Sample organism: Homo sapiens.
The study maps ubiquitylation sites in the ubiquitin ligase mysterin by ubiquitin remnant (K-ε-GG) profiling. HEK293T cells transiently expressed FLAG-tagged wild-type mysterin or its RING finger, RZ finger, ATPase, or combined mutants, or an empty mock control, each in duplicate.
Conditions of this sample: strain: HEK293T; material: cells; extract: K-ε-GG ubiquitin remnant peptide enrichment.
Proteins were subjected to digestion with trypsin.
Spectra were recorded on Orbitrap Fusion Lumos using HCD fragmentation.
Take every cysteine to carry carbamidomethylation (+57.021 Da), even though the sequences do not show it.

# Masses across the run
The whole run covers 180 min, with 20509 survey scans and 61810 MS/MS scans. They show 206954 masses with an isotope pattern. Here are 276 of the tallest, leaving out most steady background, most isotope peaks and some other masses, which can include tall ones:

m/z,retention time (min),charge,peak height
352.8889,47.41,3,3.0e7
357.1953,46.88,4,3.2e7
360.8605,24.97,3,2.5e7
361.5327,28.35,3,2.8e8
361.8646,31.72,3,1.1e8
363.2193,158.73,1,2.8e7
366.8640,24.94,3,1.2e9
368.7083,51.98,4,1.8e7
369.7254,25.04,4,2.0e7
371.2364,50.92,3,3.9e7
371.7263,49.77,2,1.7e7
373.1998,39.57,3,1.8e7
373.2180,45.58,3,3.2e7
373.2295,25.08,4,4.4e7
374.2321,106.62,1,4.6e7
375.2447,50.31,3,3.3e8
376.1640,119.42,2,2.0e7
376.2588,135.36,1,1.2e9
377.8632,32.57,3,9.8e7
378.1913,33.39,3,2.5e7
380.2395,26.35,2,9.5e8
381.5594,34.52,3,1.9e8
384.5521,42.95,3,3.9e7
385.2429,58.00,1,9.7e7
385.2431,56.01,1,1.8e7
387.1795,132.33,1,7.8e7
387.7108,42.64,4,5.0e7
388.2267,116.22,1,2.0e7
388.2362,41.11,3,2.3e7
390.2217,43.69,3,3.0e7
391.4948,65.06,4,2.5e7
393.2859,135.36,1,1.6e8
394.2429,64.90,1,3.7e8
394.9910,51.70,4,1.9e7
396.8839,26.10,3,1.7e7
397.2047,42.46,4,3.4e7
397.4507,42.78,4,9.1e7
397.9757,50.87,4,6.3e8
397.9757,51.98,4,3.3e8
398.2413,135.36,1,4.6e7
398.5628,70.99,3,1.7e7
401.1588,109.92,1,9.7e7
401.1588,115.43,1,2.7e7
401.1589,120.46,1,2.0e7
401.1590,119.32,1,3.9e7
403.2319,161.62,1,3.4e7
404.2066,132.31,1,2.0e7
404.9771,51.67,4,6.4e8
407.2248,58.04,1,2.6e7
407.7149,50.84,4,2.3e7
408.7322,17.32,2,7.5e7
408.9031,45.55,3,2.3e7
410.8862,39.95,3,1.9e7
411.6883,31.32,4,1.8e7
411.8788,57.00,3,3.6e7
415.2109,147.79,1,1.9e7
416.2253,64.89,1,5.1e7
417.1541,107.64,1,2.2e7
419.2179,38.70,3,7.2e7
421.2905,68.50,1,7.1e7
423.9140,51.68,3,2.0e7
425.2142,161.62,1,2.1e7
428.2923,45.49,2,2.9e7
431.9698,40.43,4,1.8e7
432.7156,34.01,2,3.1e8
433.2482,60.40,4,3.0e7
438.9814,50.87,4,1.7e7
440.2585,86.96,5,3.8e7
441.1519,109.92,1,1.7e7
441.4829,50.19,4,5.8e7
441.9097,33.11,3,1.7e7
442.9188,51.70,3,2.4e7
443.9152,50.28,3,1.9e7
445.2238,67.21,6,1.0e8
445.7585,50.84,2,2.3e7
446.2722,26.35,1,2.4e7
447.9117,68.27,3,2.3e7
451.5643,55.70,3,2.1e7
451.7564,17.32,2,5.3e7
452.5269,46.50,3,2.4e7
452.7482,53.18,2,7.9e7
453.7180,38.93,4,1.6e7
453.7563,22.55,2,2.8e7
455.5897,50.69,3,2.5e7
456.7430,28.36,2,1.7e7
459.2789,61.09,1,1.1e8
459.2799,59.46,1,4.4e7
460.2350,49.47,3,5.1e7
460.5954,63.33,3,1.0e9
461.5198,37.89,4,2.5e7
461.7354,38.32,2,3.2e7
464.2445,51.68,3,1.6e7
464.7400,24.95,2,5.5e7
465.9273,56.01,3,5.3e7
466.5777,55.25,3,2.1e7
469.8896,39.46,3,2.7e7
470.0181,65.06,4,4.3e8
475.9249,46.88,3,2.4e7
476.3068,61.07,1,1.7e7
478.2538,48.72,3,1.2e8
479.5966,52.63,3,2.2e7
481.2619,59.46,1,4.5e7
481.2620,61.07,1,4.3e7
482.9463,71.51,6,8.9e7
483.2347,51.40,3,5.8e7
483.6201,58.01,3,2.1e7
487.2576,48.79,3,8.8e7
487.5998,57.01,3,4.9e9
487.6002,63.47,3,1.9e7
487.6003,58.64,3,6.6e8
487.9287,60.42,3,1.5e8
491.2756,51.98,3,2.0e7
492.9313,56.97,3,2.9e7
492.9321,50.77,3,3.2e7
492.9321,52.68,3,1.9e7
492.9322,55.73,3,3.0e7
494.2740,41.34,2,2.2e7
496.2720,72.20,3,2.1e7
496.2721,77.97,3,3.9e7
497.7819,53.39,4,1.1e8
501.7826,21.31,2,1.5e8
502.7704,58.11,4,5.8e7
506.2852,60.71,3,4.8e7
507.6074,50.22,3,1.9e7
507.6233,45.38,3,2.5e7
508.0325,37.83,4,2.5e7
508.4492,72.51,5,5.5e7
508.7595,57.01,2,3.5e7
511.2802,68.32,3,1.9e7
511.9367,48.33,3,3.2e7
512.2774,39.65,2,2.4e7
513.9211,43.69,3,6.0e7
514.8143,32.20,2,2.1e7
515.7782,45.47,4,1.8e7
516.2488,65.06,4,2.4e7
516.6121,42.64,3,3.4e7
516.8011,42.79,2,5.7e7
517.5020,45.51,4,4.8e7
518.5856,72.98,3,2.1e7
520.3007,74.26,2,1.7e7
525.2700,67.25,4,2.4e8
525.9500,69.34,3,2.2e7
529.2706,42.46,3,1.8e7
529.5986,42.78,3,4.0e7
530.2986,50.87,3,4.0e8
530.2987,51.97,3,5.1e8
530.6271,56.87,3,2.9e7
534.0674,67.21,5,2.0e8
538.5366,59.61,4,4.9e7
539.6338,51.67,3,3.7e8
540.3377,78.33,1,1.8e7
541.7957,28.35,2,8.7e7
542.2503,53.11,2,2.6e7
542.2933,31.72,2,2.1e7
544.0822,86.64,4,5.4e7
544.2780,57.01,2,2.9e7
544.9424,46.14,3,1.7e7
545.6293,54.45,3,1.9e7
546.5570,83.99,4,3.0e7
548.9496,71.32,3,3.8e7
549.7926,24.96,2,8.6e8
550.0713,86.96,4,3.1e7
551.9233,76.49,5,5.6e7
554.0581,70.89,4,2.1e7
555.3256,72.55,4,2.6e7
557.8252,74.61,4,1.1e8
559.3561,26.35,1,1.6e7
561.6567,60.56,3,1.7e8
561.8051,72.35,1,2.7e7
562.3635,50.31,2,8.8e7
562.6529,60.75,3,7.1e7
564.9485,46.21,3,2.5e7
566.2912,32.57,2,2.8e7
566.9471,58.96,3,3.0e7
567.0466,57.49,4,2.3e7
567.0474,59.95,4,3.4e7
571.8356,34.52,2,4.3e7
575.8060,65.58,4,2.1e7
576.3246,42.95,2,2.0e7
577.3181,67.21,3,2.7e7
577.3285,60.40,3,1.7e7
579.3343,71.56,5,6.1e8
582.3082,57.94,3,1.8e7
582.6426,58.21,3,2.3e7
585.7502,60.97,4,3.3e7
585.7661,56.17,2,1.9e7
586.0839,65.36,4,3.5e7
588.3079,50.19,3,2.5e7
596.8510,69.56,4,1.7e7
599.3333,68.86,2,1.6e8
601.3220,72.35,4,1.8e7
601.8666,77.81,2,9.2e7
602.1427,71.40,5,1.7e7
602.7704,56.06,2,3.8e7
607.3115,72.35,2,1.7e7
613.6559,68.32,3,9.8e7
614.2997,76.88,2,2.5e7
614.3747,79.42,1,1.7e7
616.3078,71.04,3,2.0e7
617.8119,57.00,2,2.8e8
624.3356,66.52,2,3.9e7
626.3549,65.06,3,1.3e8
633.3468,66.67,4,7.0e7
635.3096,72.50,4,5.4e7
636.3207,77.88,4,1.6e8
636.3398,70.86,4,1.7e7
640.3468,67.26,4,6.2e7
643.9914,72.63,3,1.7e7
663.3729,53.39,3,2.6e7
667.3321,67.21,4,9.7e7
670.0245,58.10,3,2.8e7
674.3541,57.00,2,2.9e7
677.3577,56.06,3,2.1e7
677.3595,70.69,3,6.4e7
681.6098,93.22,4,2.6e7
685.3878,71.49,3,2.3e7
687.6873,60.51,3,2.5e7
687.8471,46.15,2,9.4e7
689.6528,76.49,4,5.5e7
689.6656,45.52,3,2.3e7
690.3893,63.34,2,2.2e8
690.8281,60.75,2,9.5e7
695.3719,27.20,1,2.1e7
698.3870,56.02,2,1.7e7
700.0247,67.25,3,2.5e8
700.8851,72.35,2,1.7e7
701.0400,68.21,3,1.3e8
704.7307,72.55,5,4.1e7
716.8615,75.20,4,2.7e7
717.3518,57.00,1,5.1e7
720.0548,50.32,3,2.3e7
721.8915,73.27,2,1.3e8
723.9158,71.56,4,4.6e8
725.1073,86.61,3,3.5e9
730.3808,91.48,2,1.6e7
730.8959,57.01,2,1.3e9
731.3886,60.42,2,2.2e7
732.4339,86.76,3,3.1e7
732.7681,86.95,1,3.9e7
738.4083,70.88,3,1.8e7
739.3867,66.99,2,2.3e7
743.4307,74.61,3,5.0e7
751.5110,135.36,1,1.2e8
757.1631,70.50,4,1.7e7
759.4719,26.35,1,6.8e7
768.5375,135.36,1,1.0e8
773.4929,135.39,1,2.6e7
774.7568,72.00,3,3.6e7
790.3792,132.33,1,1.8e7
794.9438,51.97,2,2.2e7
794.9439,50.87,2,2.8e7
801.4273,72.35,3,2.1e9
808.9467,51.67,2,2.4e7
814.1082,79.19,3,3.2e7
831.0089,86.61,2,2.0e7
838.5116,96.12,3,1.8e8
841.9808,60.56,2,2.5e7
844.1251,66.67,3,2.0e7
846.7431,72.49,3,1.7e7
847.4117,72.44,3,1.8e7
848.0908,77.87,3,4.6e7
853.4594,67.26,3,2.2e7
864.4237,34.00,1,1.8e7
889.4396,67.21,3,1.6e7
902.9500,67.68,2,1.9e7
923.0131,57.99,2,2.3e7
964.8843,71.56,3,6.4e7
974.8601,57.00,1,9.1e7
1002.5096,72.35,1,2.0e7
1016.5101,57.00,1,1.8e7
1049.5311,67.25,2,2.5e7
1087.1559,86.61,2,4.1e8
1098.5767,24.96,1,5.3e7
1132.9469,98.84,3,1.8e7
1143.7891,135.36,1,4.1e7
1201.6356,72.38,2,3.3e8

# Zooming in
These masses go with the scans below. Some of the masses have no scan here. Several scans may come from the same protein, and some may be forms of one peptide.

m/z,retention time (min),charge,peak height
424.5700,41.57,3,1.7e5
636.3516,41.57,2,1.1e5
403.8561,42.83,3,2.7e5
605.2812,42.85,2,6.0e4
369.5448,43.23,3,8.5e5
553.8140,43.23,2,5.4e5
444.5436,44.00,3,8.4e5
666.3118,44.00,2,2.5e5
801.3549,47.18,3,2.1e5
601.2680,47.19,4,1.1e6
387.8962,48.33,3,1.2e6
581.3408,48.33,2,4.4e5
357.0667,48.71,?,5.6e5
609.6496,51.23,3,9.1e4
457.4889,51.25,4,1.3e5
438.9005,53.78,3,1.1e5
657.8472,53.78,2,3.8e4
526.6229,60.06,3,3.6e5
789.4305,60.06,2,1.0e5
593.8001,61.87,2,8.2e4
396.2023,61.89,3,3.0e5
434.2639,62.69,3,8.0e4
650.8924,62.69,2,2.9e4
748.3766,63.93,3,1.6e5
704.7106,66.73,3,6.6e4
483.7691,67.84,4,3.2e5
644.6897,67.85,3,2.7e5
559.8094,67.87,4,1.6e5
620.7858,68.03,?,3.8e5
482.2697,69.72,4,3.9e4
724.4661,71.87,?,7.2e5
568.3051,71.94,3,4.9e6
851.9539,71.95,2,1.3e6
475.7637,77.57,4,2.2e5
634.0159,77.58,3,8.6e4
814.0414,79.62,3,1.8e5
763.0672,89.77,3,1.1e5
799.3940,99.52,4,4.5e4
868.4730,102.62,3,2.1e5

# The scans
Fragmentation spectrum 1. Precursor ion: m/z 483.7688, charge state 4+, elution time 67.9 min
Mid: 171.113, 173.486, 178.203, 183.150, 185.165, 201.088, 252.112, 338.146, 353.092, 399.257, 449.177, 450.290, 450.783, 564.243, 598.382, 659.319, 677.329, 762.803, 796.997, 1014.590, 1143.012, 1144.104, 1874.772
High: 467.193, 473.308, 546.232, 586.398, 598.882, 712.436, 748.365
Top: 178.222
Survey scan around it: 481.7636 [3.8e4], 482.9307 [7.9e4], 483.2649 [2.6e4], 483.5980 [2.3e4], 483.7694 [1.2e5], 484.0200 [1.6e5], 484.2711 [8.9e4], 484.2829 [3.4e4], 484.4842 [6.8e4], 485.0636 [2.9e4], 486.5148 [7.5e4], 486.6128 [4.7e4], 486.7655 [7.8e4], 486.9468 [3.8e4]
Sequence: EAHEPLAVADAK(+114.04)LGGVIK, 99%
Protein: Nucleolar protein 58 (NOP58, Q9Y2X3)
Peak assignments: internal-AV at 171.113, b2 at 201.088, b3 at 338.146, y4-NH3 at 399.257, b4-H2O at 449.177, y8++ at 450.290, b4 at 467.193, y5 at 473.308, b5-H2O at 546.232, b5 at 564.243, y6 at 586.398, b6-H2O at 659.319, b6 at 677.329, b7 at 748.365, y9 at 1014.590

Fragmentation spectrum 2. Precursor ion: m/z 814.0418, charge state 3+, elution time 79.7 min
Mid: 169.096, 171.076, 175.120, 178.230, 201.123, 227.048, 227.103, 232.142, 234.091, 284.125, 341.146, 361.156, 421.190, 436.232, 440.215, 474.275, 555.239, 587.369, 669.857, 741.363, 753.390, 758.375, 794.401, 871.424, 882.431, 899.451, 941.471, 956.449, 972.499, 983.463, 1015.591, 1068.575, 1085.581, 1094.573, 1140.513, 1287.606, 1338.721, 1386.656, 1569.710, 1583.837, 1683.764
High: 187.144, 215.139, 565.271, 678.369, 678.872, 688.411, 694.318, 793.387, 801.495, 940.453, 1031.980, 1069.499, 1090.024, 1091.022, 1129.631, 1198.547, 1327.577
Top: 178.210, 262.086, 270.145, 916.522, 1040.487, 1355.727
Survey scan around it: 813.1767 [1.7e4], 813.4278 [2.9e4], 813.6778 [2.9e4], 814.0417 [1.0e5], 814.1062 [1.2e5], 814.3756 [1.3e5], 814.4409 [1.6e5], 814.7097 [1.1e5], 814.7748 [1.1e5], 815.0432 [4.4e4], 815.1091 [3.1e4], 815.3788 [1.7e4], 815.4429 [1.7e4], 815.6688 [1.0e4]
Sequence: TCVPADINK(+114.04)EEEFVEEFNR, 99%
Protein: E3 ubiquitin-protein ligase XIAP (XIAP, P98170)
Peak assignments: y1 at 175.120, a2 at 234.091, b2 at 262.086, internal-PAD at 284.125, b3 at 361.156, y3 at 436.232, y4 at 565.271, y5 at 694.318, internal-PADINK(+114.04) at 753.390, y6 at 793.387, y7 at 940.453, y14++ at 956.449, y16-NH3++ at 1031.980, y16++ at 1040.487, y8 at 1069.499, y17++ at 1090.024, y9 at 1198.547, y10 at 1327.577, y11 at 1569.710, y12 at 1683.764

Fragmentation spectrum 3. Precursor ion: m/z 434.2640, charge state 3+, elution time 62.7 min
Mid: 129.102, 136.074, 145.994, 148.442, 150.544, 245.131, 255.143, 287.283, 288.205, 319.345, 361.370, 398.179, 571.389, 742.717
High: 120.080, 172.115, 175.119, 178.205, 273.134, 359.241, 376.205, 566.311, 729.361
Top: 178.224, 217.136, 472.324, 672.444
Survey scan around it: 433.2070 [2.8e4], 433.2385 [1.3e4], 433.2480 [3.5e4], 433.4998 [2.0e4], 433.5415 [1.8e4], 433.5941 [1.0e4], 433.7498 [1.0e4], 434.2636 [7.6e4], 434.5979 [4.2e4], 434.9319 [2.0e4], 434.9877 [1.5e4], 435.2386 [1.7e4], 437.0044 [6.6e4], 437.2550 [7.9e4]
Sequence: MLAAK(+114.04)TVLAIR, 99%
Protein: Nucleolar protein 58 (NOP58, Q9Y2X3)
Peak assignments: y1 at 175.119, a2 at 217.136, b2 at 245.131, y2 at 288.205, y3 at 359.241, y4 at 472.324, y5 at 571.389, y6 at 672.444

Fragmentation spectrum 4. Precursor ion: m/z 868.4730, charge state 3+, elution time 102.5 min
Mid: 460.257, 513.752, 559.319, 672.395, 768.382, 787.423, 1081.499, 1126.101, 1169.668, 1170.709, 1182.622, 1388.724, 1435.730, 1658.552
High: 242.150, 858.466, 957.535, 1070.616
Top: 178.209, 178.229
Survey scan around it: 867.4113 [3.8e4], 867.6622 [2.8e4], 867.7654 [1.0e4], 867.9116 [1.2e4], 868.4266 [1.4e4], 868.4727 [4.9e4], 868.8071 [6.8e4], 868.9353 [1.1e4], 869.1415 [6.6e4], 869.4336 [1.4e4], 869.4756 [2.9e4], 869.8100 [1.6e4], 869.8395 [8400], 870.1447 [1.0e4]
Sequence: IQISGSNYK(+114.04)SLEVLVADLVNAQK, 90%
Protein: E3 ubiquitin-protein ligase XIAP (XIAP, P98170)
Peak assignments: b2 at 242.150, y4 at 460.257, y5 at 559.319, y6 at 672.395, y7 at 787.423, y8 at 858.466, y9 at 957.535, y10 at 1070.616

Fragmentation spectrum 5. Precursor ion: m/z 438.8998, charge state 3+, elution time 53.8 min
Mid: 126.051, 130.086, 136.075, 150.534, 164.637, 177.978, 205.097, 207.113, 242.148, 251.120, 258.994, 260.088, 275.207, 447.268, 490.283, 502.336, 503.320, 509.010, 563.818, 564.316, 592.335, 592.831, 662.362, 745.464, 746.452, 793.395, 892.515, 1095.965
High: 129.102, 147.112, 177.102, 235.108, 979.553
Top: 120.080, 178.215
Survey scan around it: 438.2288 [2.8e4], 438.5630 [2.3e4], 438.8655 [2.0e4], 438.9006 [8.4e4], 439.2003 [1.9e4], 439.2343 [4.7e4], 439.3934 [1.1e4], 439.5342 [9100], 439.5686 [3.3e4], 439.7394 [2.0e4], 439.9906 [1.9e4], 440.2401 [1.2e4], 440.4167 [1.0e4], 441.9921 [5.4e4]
Sequence: MGFSFK(+114.04)DIKK, 95%
Protein: E3 ubiquitin-protein ligase XIAP (XIAP, P98170)
Peak assignments: Imm-F at 120.080, y1-H2O at 129.102, y1-NH3 at 130.086, y1 at 147.112, y2 at 275.207, y7++ at 490.283, y4 at 503.320, y8++ at 563.818, y8++ iso1 at 564.316, y9++ at 592.335, y5 at 745.464, y6 at 892.515, y7 at 979.553

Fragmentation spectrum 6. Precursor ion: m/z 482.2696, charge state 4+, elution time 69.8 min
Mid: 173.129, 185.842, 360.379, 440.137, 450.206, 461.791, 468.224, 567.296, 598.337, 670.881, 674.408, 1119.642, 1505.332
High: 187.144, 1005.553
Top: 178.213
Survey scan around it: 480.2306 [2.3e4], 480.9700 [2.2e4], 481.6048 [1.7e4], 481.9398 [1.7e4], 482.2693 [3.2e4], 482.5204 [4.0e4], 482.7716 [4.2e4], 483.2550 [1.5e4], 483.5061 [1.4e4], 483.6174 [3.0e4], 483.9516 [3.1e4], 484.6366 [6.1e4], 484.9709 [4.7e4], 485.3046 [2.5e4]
Sequence: HAASTVQILGAEK(+114.04)ALFR, 60%
Protein: Nucleolar protein 58 (NOP58, Q9Y2X3), if the peptide is right
Peak assignments: b5-H2O at 450.206, b5 at 468.224, b6 at 567.296, y8 at 1005.553

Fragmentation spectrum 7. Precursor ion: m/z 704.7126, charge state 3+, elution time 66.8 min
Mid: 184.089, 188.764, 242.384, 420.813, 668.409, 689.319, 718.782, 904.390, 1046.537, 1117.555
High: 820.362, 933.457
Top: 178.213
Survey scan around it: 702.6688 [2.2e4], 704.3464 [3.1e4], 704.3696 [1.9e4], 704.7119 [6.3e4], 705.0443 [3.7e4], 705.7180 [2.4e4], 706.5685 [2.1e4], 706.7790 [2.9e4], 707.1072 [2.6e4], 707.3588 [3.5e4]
Sequence: LK(+114.04)LAQQQAALLMQQEER, 90%
Protein: Splicing factor 3B subunit 2 (SF3B2, Q13435)
Peak assignments: b5 at 668.409, y5 at 689.319, y6 at 820.362, y7 at 933.457, y8 at 1046.537, y9 at 1117.555

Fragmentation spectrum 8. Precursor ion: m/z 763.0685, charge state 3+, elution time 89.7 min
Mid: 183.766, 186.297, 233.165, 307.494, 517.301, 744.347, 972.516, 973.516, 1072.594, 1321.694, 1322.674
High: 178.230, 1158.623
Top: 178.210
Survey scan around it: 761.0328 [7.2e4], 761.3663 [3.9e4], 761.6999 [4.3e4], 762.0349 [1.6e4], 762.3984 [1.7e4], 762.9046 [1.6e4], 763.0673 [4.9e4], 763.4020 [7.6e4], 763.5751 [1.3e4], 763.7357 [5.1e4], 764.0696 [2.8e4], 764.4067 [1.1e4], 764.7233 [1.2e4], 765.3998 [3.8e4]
Sequence: IFTFGTWIYSVNK(+114.04)EQLAR, 60%
Protein: E3 ubiquitin-protein ligase XIAP (XIAP, P98170), if the peptide is right
Peak assignments: a2 at 233.165, y7 at 972.516, y9 at 1158.623, y10 at 1321.694

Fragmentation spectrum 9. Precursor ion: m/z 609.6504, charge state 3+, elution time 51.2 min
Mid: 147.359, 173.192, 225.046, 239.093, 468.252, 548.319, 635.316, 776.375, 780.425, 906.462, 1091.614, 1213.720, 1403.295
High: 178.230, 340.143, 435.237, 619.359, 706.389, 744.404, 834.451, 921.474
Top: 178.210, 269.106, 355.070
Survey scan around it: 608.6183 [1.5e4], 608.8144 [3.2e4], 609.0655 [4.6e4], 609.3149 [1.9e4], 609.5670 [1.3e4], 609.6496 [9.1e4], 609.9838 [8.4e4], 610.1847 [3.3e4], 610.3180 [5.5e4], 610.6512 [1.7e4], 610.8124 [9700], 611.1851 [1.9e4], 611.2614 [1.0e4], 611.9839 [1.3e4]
Sequence: MHAPGK(+114.04)GLSQSALPYR, 99%
Protein: Small ribosomal subunit protein uS15 (RPS13, P62277)
Peak assignments: b2 at 269.106, b3 at 340.143, y3 at 435.237, y4 at 548.319, y5 at 619.359, y6 at 706.389, y13++ at 744.404, y7 at 834.451, b8 at 906.462, y8 at 921.474

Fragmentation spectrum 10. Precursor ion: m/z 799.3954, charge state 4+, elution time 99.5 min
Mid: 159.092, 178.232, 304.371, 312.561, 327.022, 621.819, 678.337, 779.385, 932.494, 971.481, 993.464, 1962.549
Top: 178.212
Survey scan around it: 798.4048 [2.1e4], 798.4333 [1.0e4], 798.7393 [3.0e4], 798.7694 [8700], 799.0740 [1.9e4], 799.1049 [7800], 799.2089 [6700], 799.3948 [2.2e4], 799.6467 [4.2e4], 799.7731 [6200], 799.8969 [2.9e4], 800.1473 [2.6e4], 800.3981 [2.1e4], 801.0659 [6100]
Sequence: (-17.03)-QVFK(+114.04)ELEFLGWYTTGGPPDPSDIHVHK, 60%
Protein: COP9 signalosome complex subunit 6 (COPS6, Q7L5N1), if the peptide is right
Peak assignments: Imm-W at 159.092, y13++ at 678.337, y15++ at 779.385, y8 at 932.494, b7 at 971.481

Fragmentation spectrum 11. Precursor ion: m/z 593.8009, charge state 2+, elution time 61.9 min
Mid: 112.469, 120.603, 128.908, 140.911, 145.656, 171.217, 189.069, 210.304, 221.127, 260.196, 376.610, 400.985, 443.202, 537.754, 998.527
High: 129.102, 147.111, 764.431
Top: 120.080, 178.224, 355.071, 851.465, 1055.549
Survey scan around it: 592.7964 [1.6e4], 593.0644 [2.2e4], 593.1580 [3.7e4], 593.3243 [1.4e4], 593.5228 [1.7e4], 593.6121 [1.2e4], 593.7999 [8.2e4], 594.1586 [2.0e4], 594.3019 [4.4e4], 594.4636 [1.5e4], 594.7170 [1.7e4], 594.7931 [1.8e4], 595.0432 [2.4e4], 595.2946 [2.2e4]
Against scan 5, the neutral mass is about 128.09 Da lighter. Recurring here: scan 5's y1. Moved by the same mass: that scan's y6 to 764.431 (y5 here), y7 to 851.465 (y6 here).
Sequence: MGFSFK(+114.04)DIK, 99%
Protein: E3 ubiquitin-protein ligase XIAP (XIAP, P98170)
Peak assignments: Imm-F at 120.080, y1-H2O at 129.102, y1 at 147.111, b2 at 189.069, y2 at 260.196, y5 at 764.431, y6 at 851.465, y7 at 998.527, y8 at 1055.549

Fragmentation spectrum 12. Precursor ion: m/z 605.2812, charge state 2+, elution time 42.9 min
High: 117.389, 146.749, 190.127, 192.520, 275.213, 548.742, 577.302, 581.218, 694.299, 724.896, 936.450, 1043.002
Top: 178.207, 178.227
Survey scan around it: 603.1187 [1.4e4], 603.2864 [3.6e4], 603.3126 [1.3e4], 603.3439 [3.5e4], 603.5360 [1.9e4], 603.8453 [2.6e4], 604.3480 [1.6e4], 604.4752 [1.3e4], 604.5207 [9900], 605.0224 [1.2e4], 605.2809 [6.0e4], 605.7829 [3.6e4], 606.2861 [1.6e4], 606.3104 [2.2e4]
Sequence: LCK(+114.04)ICMDR, 99%
Protein: E3 ubiquitin-protein ligase XIAP (XIAP, P98170) (or a close relative)
Peak assignments: y7++ at 548.742, y4 at 581.218, y5 at 694.299, y6 at 936.450

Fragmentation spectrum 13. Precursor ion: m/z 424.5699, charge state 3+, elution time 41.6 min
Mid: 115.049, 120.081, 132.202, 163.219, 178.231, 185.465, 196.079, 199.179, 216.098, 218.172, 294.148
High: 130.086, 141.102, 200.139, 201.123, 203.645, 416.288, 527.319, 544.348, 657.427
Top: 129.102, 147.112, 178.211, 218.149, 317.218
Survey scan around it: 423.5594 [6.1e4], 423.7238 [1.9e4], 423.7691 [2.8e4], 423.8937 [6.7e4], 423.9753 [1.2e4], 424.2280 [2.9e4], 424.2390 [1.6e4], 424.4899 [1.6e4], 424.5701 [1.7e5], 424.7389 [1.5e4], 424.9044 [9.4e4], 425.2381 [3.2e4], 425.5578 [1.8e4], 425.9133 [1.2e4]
Sequence: NEEK(+114.04)LQVVAK, 99%
Protein: Inactive hydroxysteroid dehydrogenase-like protein 1 (HSDL1, Q3SXM5)
Peak assignments: y1-H2O at 129.102, y1-NH3 at 130.086, y1 at 147.112, y2-H2O at 200.139, y2-NH3 at 201.123, a2 at 216.098, y2 at 218.149, y3 at 317.218, y4 at 416.288, y5-NH3 at 527.319, y5 at 544.348, y6 at 657.427

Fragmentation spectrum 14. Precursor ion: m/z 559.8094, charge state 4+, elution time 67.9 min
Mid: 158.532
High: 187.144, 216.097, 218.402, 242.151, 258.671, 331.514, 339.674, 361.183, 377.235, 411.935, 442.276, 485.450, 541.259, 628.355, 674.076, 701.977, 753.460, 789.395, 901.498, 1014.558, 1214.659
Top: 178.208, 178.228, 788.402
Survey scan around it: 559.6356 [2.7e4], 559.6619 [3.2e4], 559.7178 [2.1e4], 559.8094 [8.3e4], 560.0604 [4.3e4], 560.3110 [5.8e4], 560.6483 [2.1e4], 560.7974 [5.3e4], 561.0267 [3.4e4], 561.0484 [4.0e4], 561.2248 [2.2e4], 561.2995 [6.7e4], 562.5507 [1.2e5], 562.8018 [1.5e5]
Sequence: SQEGRPVQVIGALIGK(+114.04)QEGR, 90%
Protein: COP9 signalosome complex subunit 6 (COPS6, Q7L5N1)
Peak assignments: b2 at 216.097, internal-IGA at 242.151, y3 at 361.183, y11++ at 628.355, y6 at 788.402, y7 at 901.498, y8 at 1014.558

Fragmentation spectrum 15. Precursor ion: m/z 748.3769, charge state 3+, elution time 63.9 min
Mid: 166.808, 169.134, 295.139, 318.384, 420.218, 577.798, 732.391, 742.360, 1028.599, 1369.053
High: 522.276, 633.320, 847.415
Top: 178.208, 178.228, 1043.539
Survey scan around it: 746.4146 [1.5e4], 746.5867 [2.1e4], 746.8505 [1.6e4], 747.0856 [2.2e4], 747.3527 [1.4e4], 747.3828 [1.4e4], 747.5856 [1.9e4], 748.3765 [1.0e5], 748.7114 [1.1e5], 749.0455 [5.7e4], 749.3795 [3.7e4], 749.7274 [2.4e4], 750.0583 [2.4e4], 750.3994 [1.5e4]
Sequence: SPSN(+0.98)GVGSLASK(+114.04)PVDVASDNVK, 60%
Protein: Trimeric intracellular cation channel type B (TMEM38B, Q9NVV0), if the peptide is right
Peak assignments: y10++ at 522.276, y6 at 633.320, y7 at 732.391, y8 at 847.415, y10 at 1043.539

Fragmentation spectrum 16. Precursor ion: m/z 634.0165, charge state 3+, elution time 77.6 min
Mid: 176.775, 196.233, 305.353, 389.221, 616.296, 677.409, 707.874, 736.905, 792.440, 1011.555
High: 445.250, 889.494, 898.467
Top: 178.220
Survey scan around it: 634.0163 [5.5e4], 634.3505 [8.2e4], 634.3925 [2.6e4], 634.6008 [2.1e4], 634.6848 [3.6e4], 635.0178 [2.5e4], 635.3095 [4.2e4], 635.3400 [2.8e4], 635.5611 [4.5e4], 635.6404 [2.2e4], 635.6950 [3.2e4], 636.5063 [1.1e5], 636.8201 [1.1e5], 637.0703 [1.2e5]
Sequence: GIEKPPFELPDFIK(+114.04)R, 90%
Protein: Splicing factor 3B subunit 2 (SF3B2, Q13435)
Peak assignments: y6++ at 445.250, y4 at 677.409, y11++ at 736.905, y5 at 792.440, y6 at 889.494, b8 at 898.467, b9 at 1011.555

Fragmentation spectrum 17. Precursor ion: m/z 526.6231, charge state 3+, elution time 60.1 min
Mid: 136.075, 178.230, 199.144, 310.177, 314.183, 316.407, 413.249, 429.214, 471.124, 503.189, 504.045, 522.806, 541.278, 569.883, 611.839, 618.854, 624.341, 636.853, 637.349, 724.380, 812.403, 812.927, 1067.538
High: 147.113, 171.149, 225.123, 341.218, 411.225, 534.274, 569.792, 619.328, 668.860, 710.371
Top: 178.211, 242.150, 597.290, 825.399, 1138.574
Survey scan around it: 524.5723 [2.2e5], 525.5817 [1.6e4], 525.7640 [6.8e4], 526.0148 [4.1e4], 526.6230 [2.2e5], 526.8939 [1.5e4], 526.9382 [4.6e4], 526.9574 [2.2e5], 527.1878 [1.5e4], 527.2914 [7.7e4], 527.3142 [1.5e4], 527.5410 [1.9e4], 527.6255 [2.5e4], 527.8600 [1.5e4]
Sequence: LQVVAK(+114.04)DIADTYK, 99%
Protein: Inactive hydroxysteroid dehydrogenase-like protein 1 (HSDL1, Q3SXM5)
Peak assignments: Imm-Y at 136.075, y1 at 147.113, internal-VV-CO at 171.149, internal-VV at 199.144, b2-NH3 at 225.123, b2 at 242.150, y2 at 310.177, internal-AK(+114.04) at 314.183, b3 at 341.218, y3 at 411.225, internal-VAK(+114.04) at 413.249, y8++ at 534.274, y9++ at 569.792, y5 at 597.290, y10++ at 619.328, y11++ at 668.860, y6 at 710.371, y12-NH3++ at 724.380, y7 at 825.399, y8 at 1067.538, y9 at 1138.574

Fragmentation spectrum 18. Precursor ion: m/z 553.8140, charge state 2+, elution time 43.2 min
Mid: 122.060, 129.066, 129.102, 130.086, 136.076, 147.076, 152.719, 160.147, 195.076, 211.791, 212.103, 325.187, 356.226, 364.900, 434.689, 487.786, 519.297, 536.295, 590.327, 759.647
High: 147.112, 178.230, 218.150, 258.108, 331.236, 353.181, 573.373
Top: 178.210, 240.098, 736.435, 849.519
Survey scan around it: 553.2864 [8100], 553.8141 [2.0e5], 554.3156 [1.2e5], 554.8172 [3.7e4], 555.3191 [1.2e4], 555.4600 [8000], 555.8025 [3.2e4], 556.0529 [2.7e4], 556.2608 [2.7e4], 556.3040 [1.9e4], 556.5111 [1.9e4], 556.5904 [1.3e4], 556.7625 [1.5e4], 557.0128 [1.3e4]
Sequence: EQIYK(+114.04)LAK, 99%
Protein: Small ribosomal subunit protein uS15 (RPS13, P62277)
Peak assignments: y1-H2O at 129.102, y1-NH3 at 130.086, Imm-Y at 136.076, y1 at 147.112, y2 at 218.150, b2-H2O at 240.098, b2 at 258.108, y3 at 331.236, b3-H2O at 353.181, y4 at 573.373, internal-YK(+114.04)LA at 590.327, y5 at 736.435, y6 at 849.519

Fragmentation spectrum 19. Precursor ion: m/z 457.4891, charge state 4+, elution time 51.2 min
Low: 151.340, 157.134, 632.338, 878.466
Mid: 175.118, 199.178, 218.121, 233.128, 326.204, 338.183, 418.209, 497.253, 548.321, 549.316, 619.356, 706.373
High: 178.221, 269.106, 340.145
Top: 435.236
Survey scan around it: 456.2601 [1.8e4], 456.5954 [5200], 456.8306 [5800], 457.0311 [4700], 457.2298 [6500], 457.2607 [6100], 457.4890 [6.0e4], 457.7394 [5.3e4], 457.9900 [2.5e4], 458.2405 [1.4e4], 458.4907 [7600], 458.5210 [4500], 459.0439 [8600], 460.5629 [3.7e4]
Same neutral mass as scan 9, in a different charge state and at about the same time. The peaks in common include that scan's b2, b3, y3, y4 and y5.
Sequence: MHAPGK(+114.04)GLSQSALPYR, 99%
Protein: Small ribosomal subunit protein uS15 (RPS13, P62277)
Peak assignments: y1 at 175.118, y3++ at 218.121, b2 at 269.106, y2 at 338.183, b3 at 340.145, y3-NH3 at 418.209, y3 at 435.236, b9++ at 497.253, y4 at 548.321, y5 at 619.356

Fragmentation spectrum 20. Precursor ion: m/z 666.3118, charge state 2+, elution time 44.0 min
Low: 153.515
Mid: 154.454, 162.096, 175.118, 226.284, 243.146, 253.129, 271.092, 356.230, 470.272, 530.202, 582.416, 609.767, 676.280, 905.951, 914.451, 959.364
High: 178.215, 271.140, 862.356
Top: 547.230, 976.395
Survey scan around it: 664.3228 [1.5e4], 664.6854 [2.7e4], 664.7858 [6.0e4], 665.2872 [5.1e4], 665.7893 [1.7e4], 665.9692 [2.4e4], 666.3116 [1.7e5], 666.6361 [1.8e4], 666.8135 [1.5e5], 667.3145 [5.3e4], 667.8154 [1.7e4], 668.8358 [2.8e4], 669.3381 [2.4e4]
Sequence: LK(+114.04)NWEPCDR, 99%
Protein: E3 ubiquitin-protein ligase XIAP (XIAP, P98170)
Peak assignments: y1 at 175.118, b2 at 356.230, b3 at 470.272, y4-NH3 at 530.202, y4 at 547.230, y8++ at 609.767, y5 at 676.280, y6 at 862.356, y7-NH3 at 959.364, y7 at 976.395

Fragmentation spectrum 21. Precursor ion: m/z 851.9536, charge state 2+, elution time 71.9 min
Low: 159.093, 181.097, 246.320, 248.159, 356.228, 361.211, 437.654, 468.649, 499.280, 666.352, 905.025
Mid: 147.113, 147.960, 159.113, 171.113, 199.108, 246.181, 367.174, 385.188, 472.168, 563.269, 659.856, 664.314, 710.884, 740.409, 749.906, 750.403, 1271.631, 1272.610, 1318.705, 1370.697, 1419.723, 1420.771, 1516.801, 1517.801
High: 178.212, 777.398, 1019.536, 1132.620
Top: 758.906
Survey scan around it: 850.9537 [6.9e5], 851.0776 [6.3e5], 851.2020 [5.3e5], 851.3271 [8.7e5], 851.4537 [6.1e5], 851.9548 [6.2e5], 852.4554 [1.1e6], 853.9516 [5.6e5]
Sequence: SVPTWLK(+114.04)LTSDDVK, 99%
Protein: Small ribosomal subunit protein uS15 (RPS13, P62277)
Peak assignments: y1 at 147.113, Imm-W at 159.093, a2 at 159.113, internal-PT-CO at 171.113, internal-PT-H2O at 181.097, internal-PT at 199.108, y2 at 246.181, internal-LK(+114.04) at 356.228, y3 at 361.211, internal-PTW-H2O at 367.174, internal-PTW at 385.188, y5 at 563.269, y10++ at 659.856, y6 at 664.314, internal-PTWLK(+114.04) at 740.409, y12-H2O++ at 749.906, y12-H2O++ iso1 at 750.403, y12++ at 758.906, y7 at 777.398, y8 at 1019.536, y9 at 1132.620, y10 at 1318.705, y12 at 1516.801, y12 iso1 at 1517.801

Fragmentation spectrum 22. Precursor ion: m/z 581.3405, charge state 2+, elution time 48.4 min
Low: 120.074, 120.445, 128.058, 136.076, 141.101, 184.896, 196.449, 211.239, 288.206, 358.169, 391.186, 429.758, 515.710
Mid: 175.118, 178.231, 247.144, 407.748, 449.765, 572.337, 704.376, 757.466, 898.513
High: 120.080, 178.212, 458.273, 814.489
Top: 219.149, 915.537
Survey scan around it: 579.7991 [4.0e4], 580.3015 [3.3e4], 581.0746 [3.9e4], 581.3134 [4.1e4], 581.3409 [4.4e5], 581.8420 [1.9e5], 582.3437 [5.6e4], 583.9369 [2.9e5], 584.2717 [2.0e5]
Sequence: FVTGNK(+114.04)ILR, 99%
Protein: Small ribosomal subunit protein uS15 (RPS13, P62277)
Peak assignments: Imm-F at 120.080, y1 at 175.118, a2 at 219.149, b2 at 247.144, y2 at 288.206, y6++ at 407.748, y7++ at 458.273, parent-H2O++ at 572.337, y5 at 757.466, y6 at 814.489, y7-NH3 at 898.513, y7 at 915.537

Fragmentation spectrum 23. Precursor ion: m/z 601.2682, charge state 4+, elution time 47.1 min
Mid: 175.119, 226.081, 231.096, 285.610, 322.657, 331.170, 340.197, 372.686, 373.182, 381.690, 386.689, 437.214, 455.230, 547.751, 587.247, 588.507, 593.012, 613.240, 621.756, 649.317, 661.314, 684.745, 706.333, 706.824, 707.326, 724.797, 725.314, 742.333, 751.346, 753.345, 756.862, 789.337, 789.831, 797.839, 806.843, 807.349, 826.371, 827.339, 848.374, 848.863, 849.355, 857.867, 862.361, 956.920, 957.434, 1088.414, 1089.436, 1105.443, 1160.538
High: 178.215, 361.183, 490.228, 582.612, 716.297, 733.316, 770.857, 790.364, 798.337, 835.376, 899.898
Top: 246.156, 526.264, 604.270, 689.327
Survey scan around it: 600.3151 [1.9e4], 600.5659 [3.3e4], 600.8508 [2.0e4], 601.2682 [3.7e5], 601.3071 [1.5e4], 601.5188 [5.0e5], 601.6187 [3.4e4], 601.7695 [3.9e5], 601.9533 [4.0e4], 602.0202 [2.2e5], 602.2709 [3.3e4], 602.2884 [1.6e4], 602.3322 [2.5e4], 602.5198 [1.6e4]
Sequence: K(+114.04)PDAYTEQLHNEEENEDAR, 99%
Protein: Proton-transporting V-type ATPase complex assembly regulator TMEM9 (TMEM9, Q9P0T7)
Peak assignments: y1 at 175.119, internal-TE at 231.096, y2 at 246.156, b2 at 340.197, y3 at 361.183, b6-H2O++ at 386.689, b3-H2O at 437.214, b3 at 455.230, y4 at 490.228, b4 at 526.264, y5-NH3 at 587.247, y5 at 604.270, y10-NH3++ at 613.240, y10++ at 621.756, b10++ at 649.317, b5 at 689.327, b11++ at 706.333, y6-NH3 at 716.297, y6 at 733.316, y12++ at 742.333, b12++ at 770.857, b6 at 790.364, y13-H2O++ at 797.839, y13-NH3++ at 798.337, y13++ at 806.843, y13++ iso1 at 807.349, b13-H2O++ at 826.371, b13++ at 835.376, y14-H2O++ at 848.374, y14-NH3++ at 848.863, y7 at 862.361, b14++ at 899.898, b15++ at 956.920, y9-NH3 at 1088.414, y9 at 1105.443

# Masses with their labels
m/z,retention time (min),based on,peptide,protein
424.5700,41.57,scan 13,NEEK(+114.04)LQVVAK,HSDL1
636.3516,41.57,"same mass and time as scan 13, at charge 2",NEEK(+114.04)LQVVAK,HSDL1
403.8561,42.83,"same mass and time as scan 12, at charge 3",LCK(+114.04)ICMDR,XIAP (or a close relative)
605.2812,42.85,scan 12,LCK(+114.04)ICMDR,XIAP (or a close relative)
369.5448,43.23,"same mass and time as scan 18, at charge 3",EQIYK(+114.04)LAK,RPS13
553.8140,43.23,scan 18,EQIYK(+114.04)LAK,RPS13
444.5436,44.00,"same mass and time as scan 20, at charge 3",LK(+114.04)NWEPCDR,XIAP
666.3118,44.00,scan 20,LK(+114.04)NWEPCDR,XIAP
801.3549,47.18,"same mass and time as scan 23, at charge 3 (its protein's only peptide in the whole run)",K(+114.04)PDAYTEQLHNEEENEDAR,TMEM9 (rests on one peptide)
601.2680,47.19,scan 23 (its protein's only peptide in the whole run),K(+114.04)PDAYTEQLHNEEENEDAR,TMEM9 (rests on one peptide)
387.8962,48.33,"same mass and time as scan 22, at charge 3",FVTGNK(+114.04)ILR,RPS13
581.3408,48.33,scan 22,FVTGNK(+114.04)ILR,RPS13
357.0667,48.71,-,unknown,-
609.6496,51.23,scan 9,MHAPGK(+114.04)GLSQSALPYR,RPS13
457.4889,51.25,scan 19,MHAPGK(+114.04)GLSQSALPYR,RPS13
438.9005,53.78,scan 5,MGFSFK(+114.04)DIKK,XIAP
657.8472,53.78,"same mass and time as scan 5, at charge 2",MGFSFK(+114.04)DIKK,XIAP
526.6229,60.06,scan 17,LQVVAK(+114.04)DIADTYK,HSDL1
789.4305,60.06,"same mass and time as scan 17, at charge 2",LQVVAK(+114.04)DIADTYK,HSDL1
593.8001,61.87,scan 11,MGFSFK(+114.04)DIK,XIAP
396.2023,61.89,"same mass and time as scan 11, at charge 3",MGFSFK(+114.04)DIK,XIAP
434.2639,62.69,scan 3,MLAAK(+114.04)TVLAIR,NOP58
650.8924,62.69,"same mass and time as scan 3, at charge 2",MLAAK(+114.04)TVLAIR,NOP58
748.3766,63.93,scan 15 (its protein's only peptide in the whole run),SPSN(+0.98)GVGSLASK(+114.04)PVDVASDNVK (uncertain),"TMEM38B, if the peptide is right (rests on one peptide)"
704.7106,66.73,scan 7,LK(+114.04)LAQQQAALLMQQEER,SF3B2
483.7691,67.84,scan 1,EAHEPLAVADAK(+114.04)LGGVIK,NOP58
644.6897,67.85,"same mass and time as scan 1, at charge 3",EAHEPLAVADAK(+114.04)LGGVIK,NOP58
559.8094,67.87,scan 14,SQEGRPVQVIGALIGK(+114.04)QEGR,COPS6
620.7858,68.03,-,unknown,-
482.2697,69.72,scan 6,HAASTVQILGAEK(+114.04)ALFR (uncertain),"NOP58, if the peptide is right"
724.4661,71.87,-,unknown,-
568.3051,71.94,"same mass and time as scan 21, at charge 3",SVPTWLK(+114.04)LTSDDVK,RPS13
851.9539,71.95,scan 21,SVPTWLK(+114.04)LTSDDVK,RPS13
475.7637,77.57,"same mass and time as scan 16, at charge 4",GIEKPPFELPDFIK(+114.04)R,SF3B2
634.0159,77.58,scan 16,GIEKPPFELPDFIK(+114.04)R,SF3B2
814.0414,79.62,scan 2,TCVPADINK(+114.04)EEEFVEEFNR,XIAP
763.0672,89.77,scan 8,IFTFGTWIYSVNK(+114.04)EQLAR (uncertain),"XIAP, if the peptide is right"
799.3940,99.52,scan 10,(-17.03)-QVFK(+114.04)ELEFLGWYTTGGPPDPSDIHVHK (uncertain),"COPS6, if the peptide is right"
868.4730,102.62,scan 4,IQISGSNYK(+114.04)SLEVLVADLVNAQK,XIAP

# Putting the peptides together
- Scans 1 and 3: 2 peptides of Nucleolar protein 58 (NOP58, Q9Y2X3). These scans cover residues 82-99 and 361-371 of its 529 residues. Scan 6 may belong here too.
- Scans 2, 4, 5, 11, 12 and 20: 6 peptides of E3 ubiquitin-protein ligase XIAP (XIAP, P98170). These scans cover residues 11-29, 207-215, 382-391, 397-419 and 449-456 of its 497 residues. 1 of the peptides could also come from a close relative. Scan 8 may belong here too.
- Scans 7 and 16: 2 peptides of Splicing factor 3B subunit 2 (SF3B2, Q13435). These scans cover residues 147-163 and 516-530 of its 895 residues.
- Scans 9, 18, 19, 21 and 22: 4 peptides of Small ribosomal subunit protein uS15 (RPS13, P62277). These scans cover residues 4-19, 21-42 and 65-73 of its 151 residues.
- Scans 13 and 17: 2 peptides of Inactive hydroxysteroid dehydrogenase-like protein 1 (HSDL1, Q3SXM5). These scans cover residues 100-116 of its 330 residues.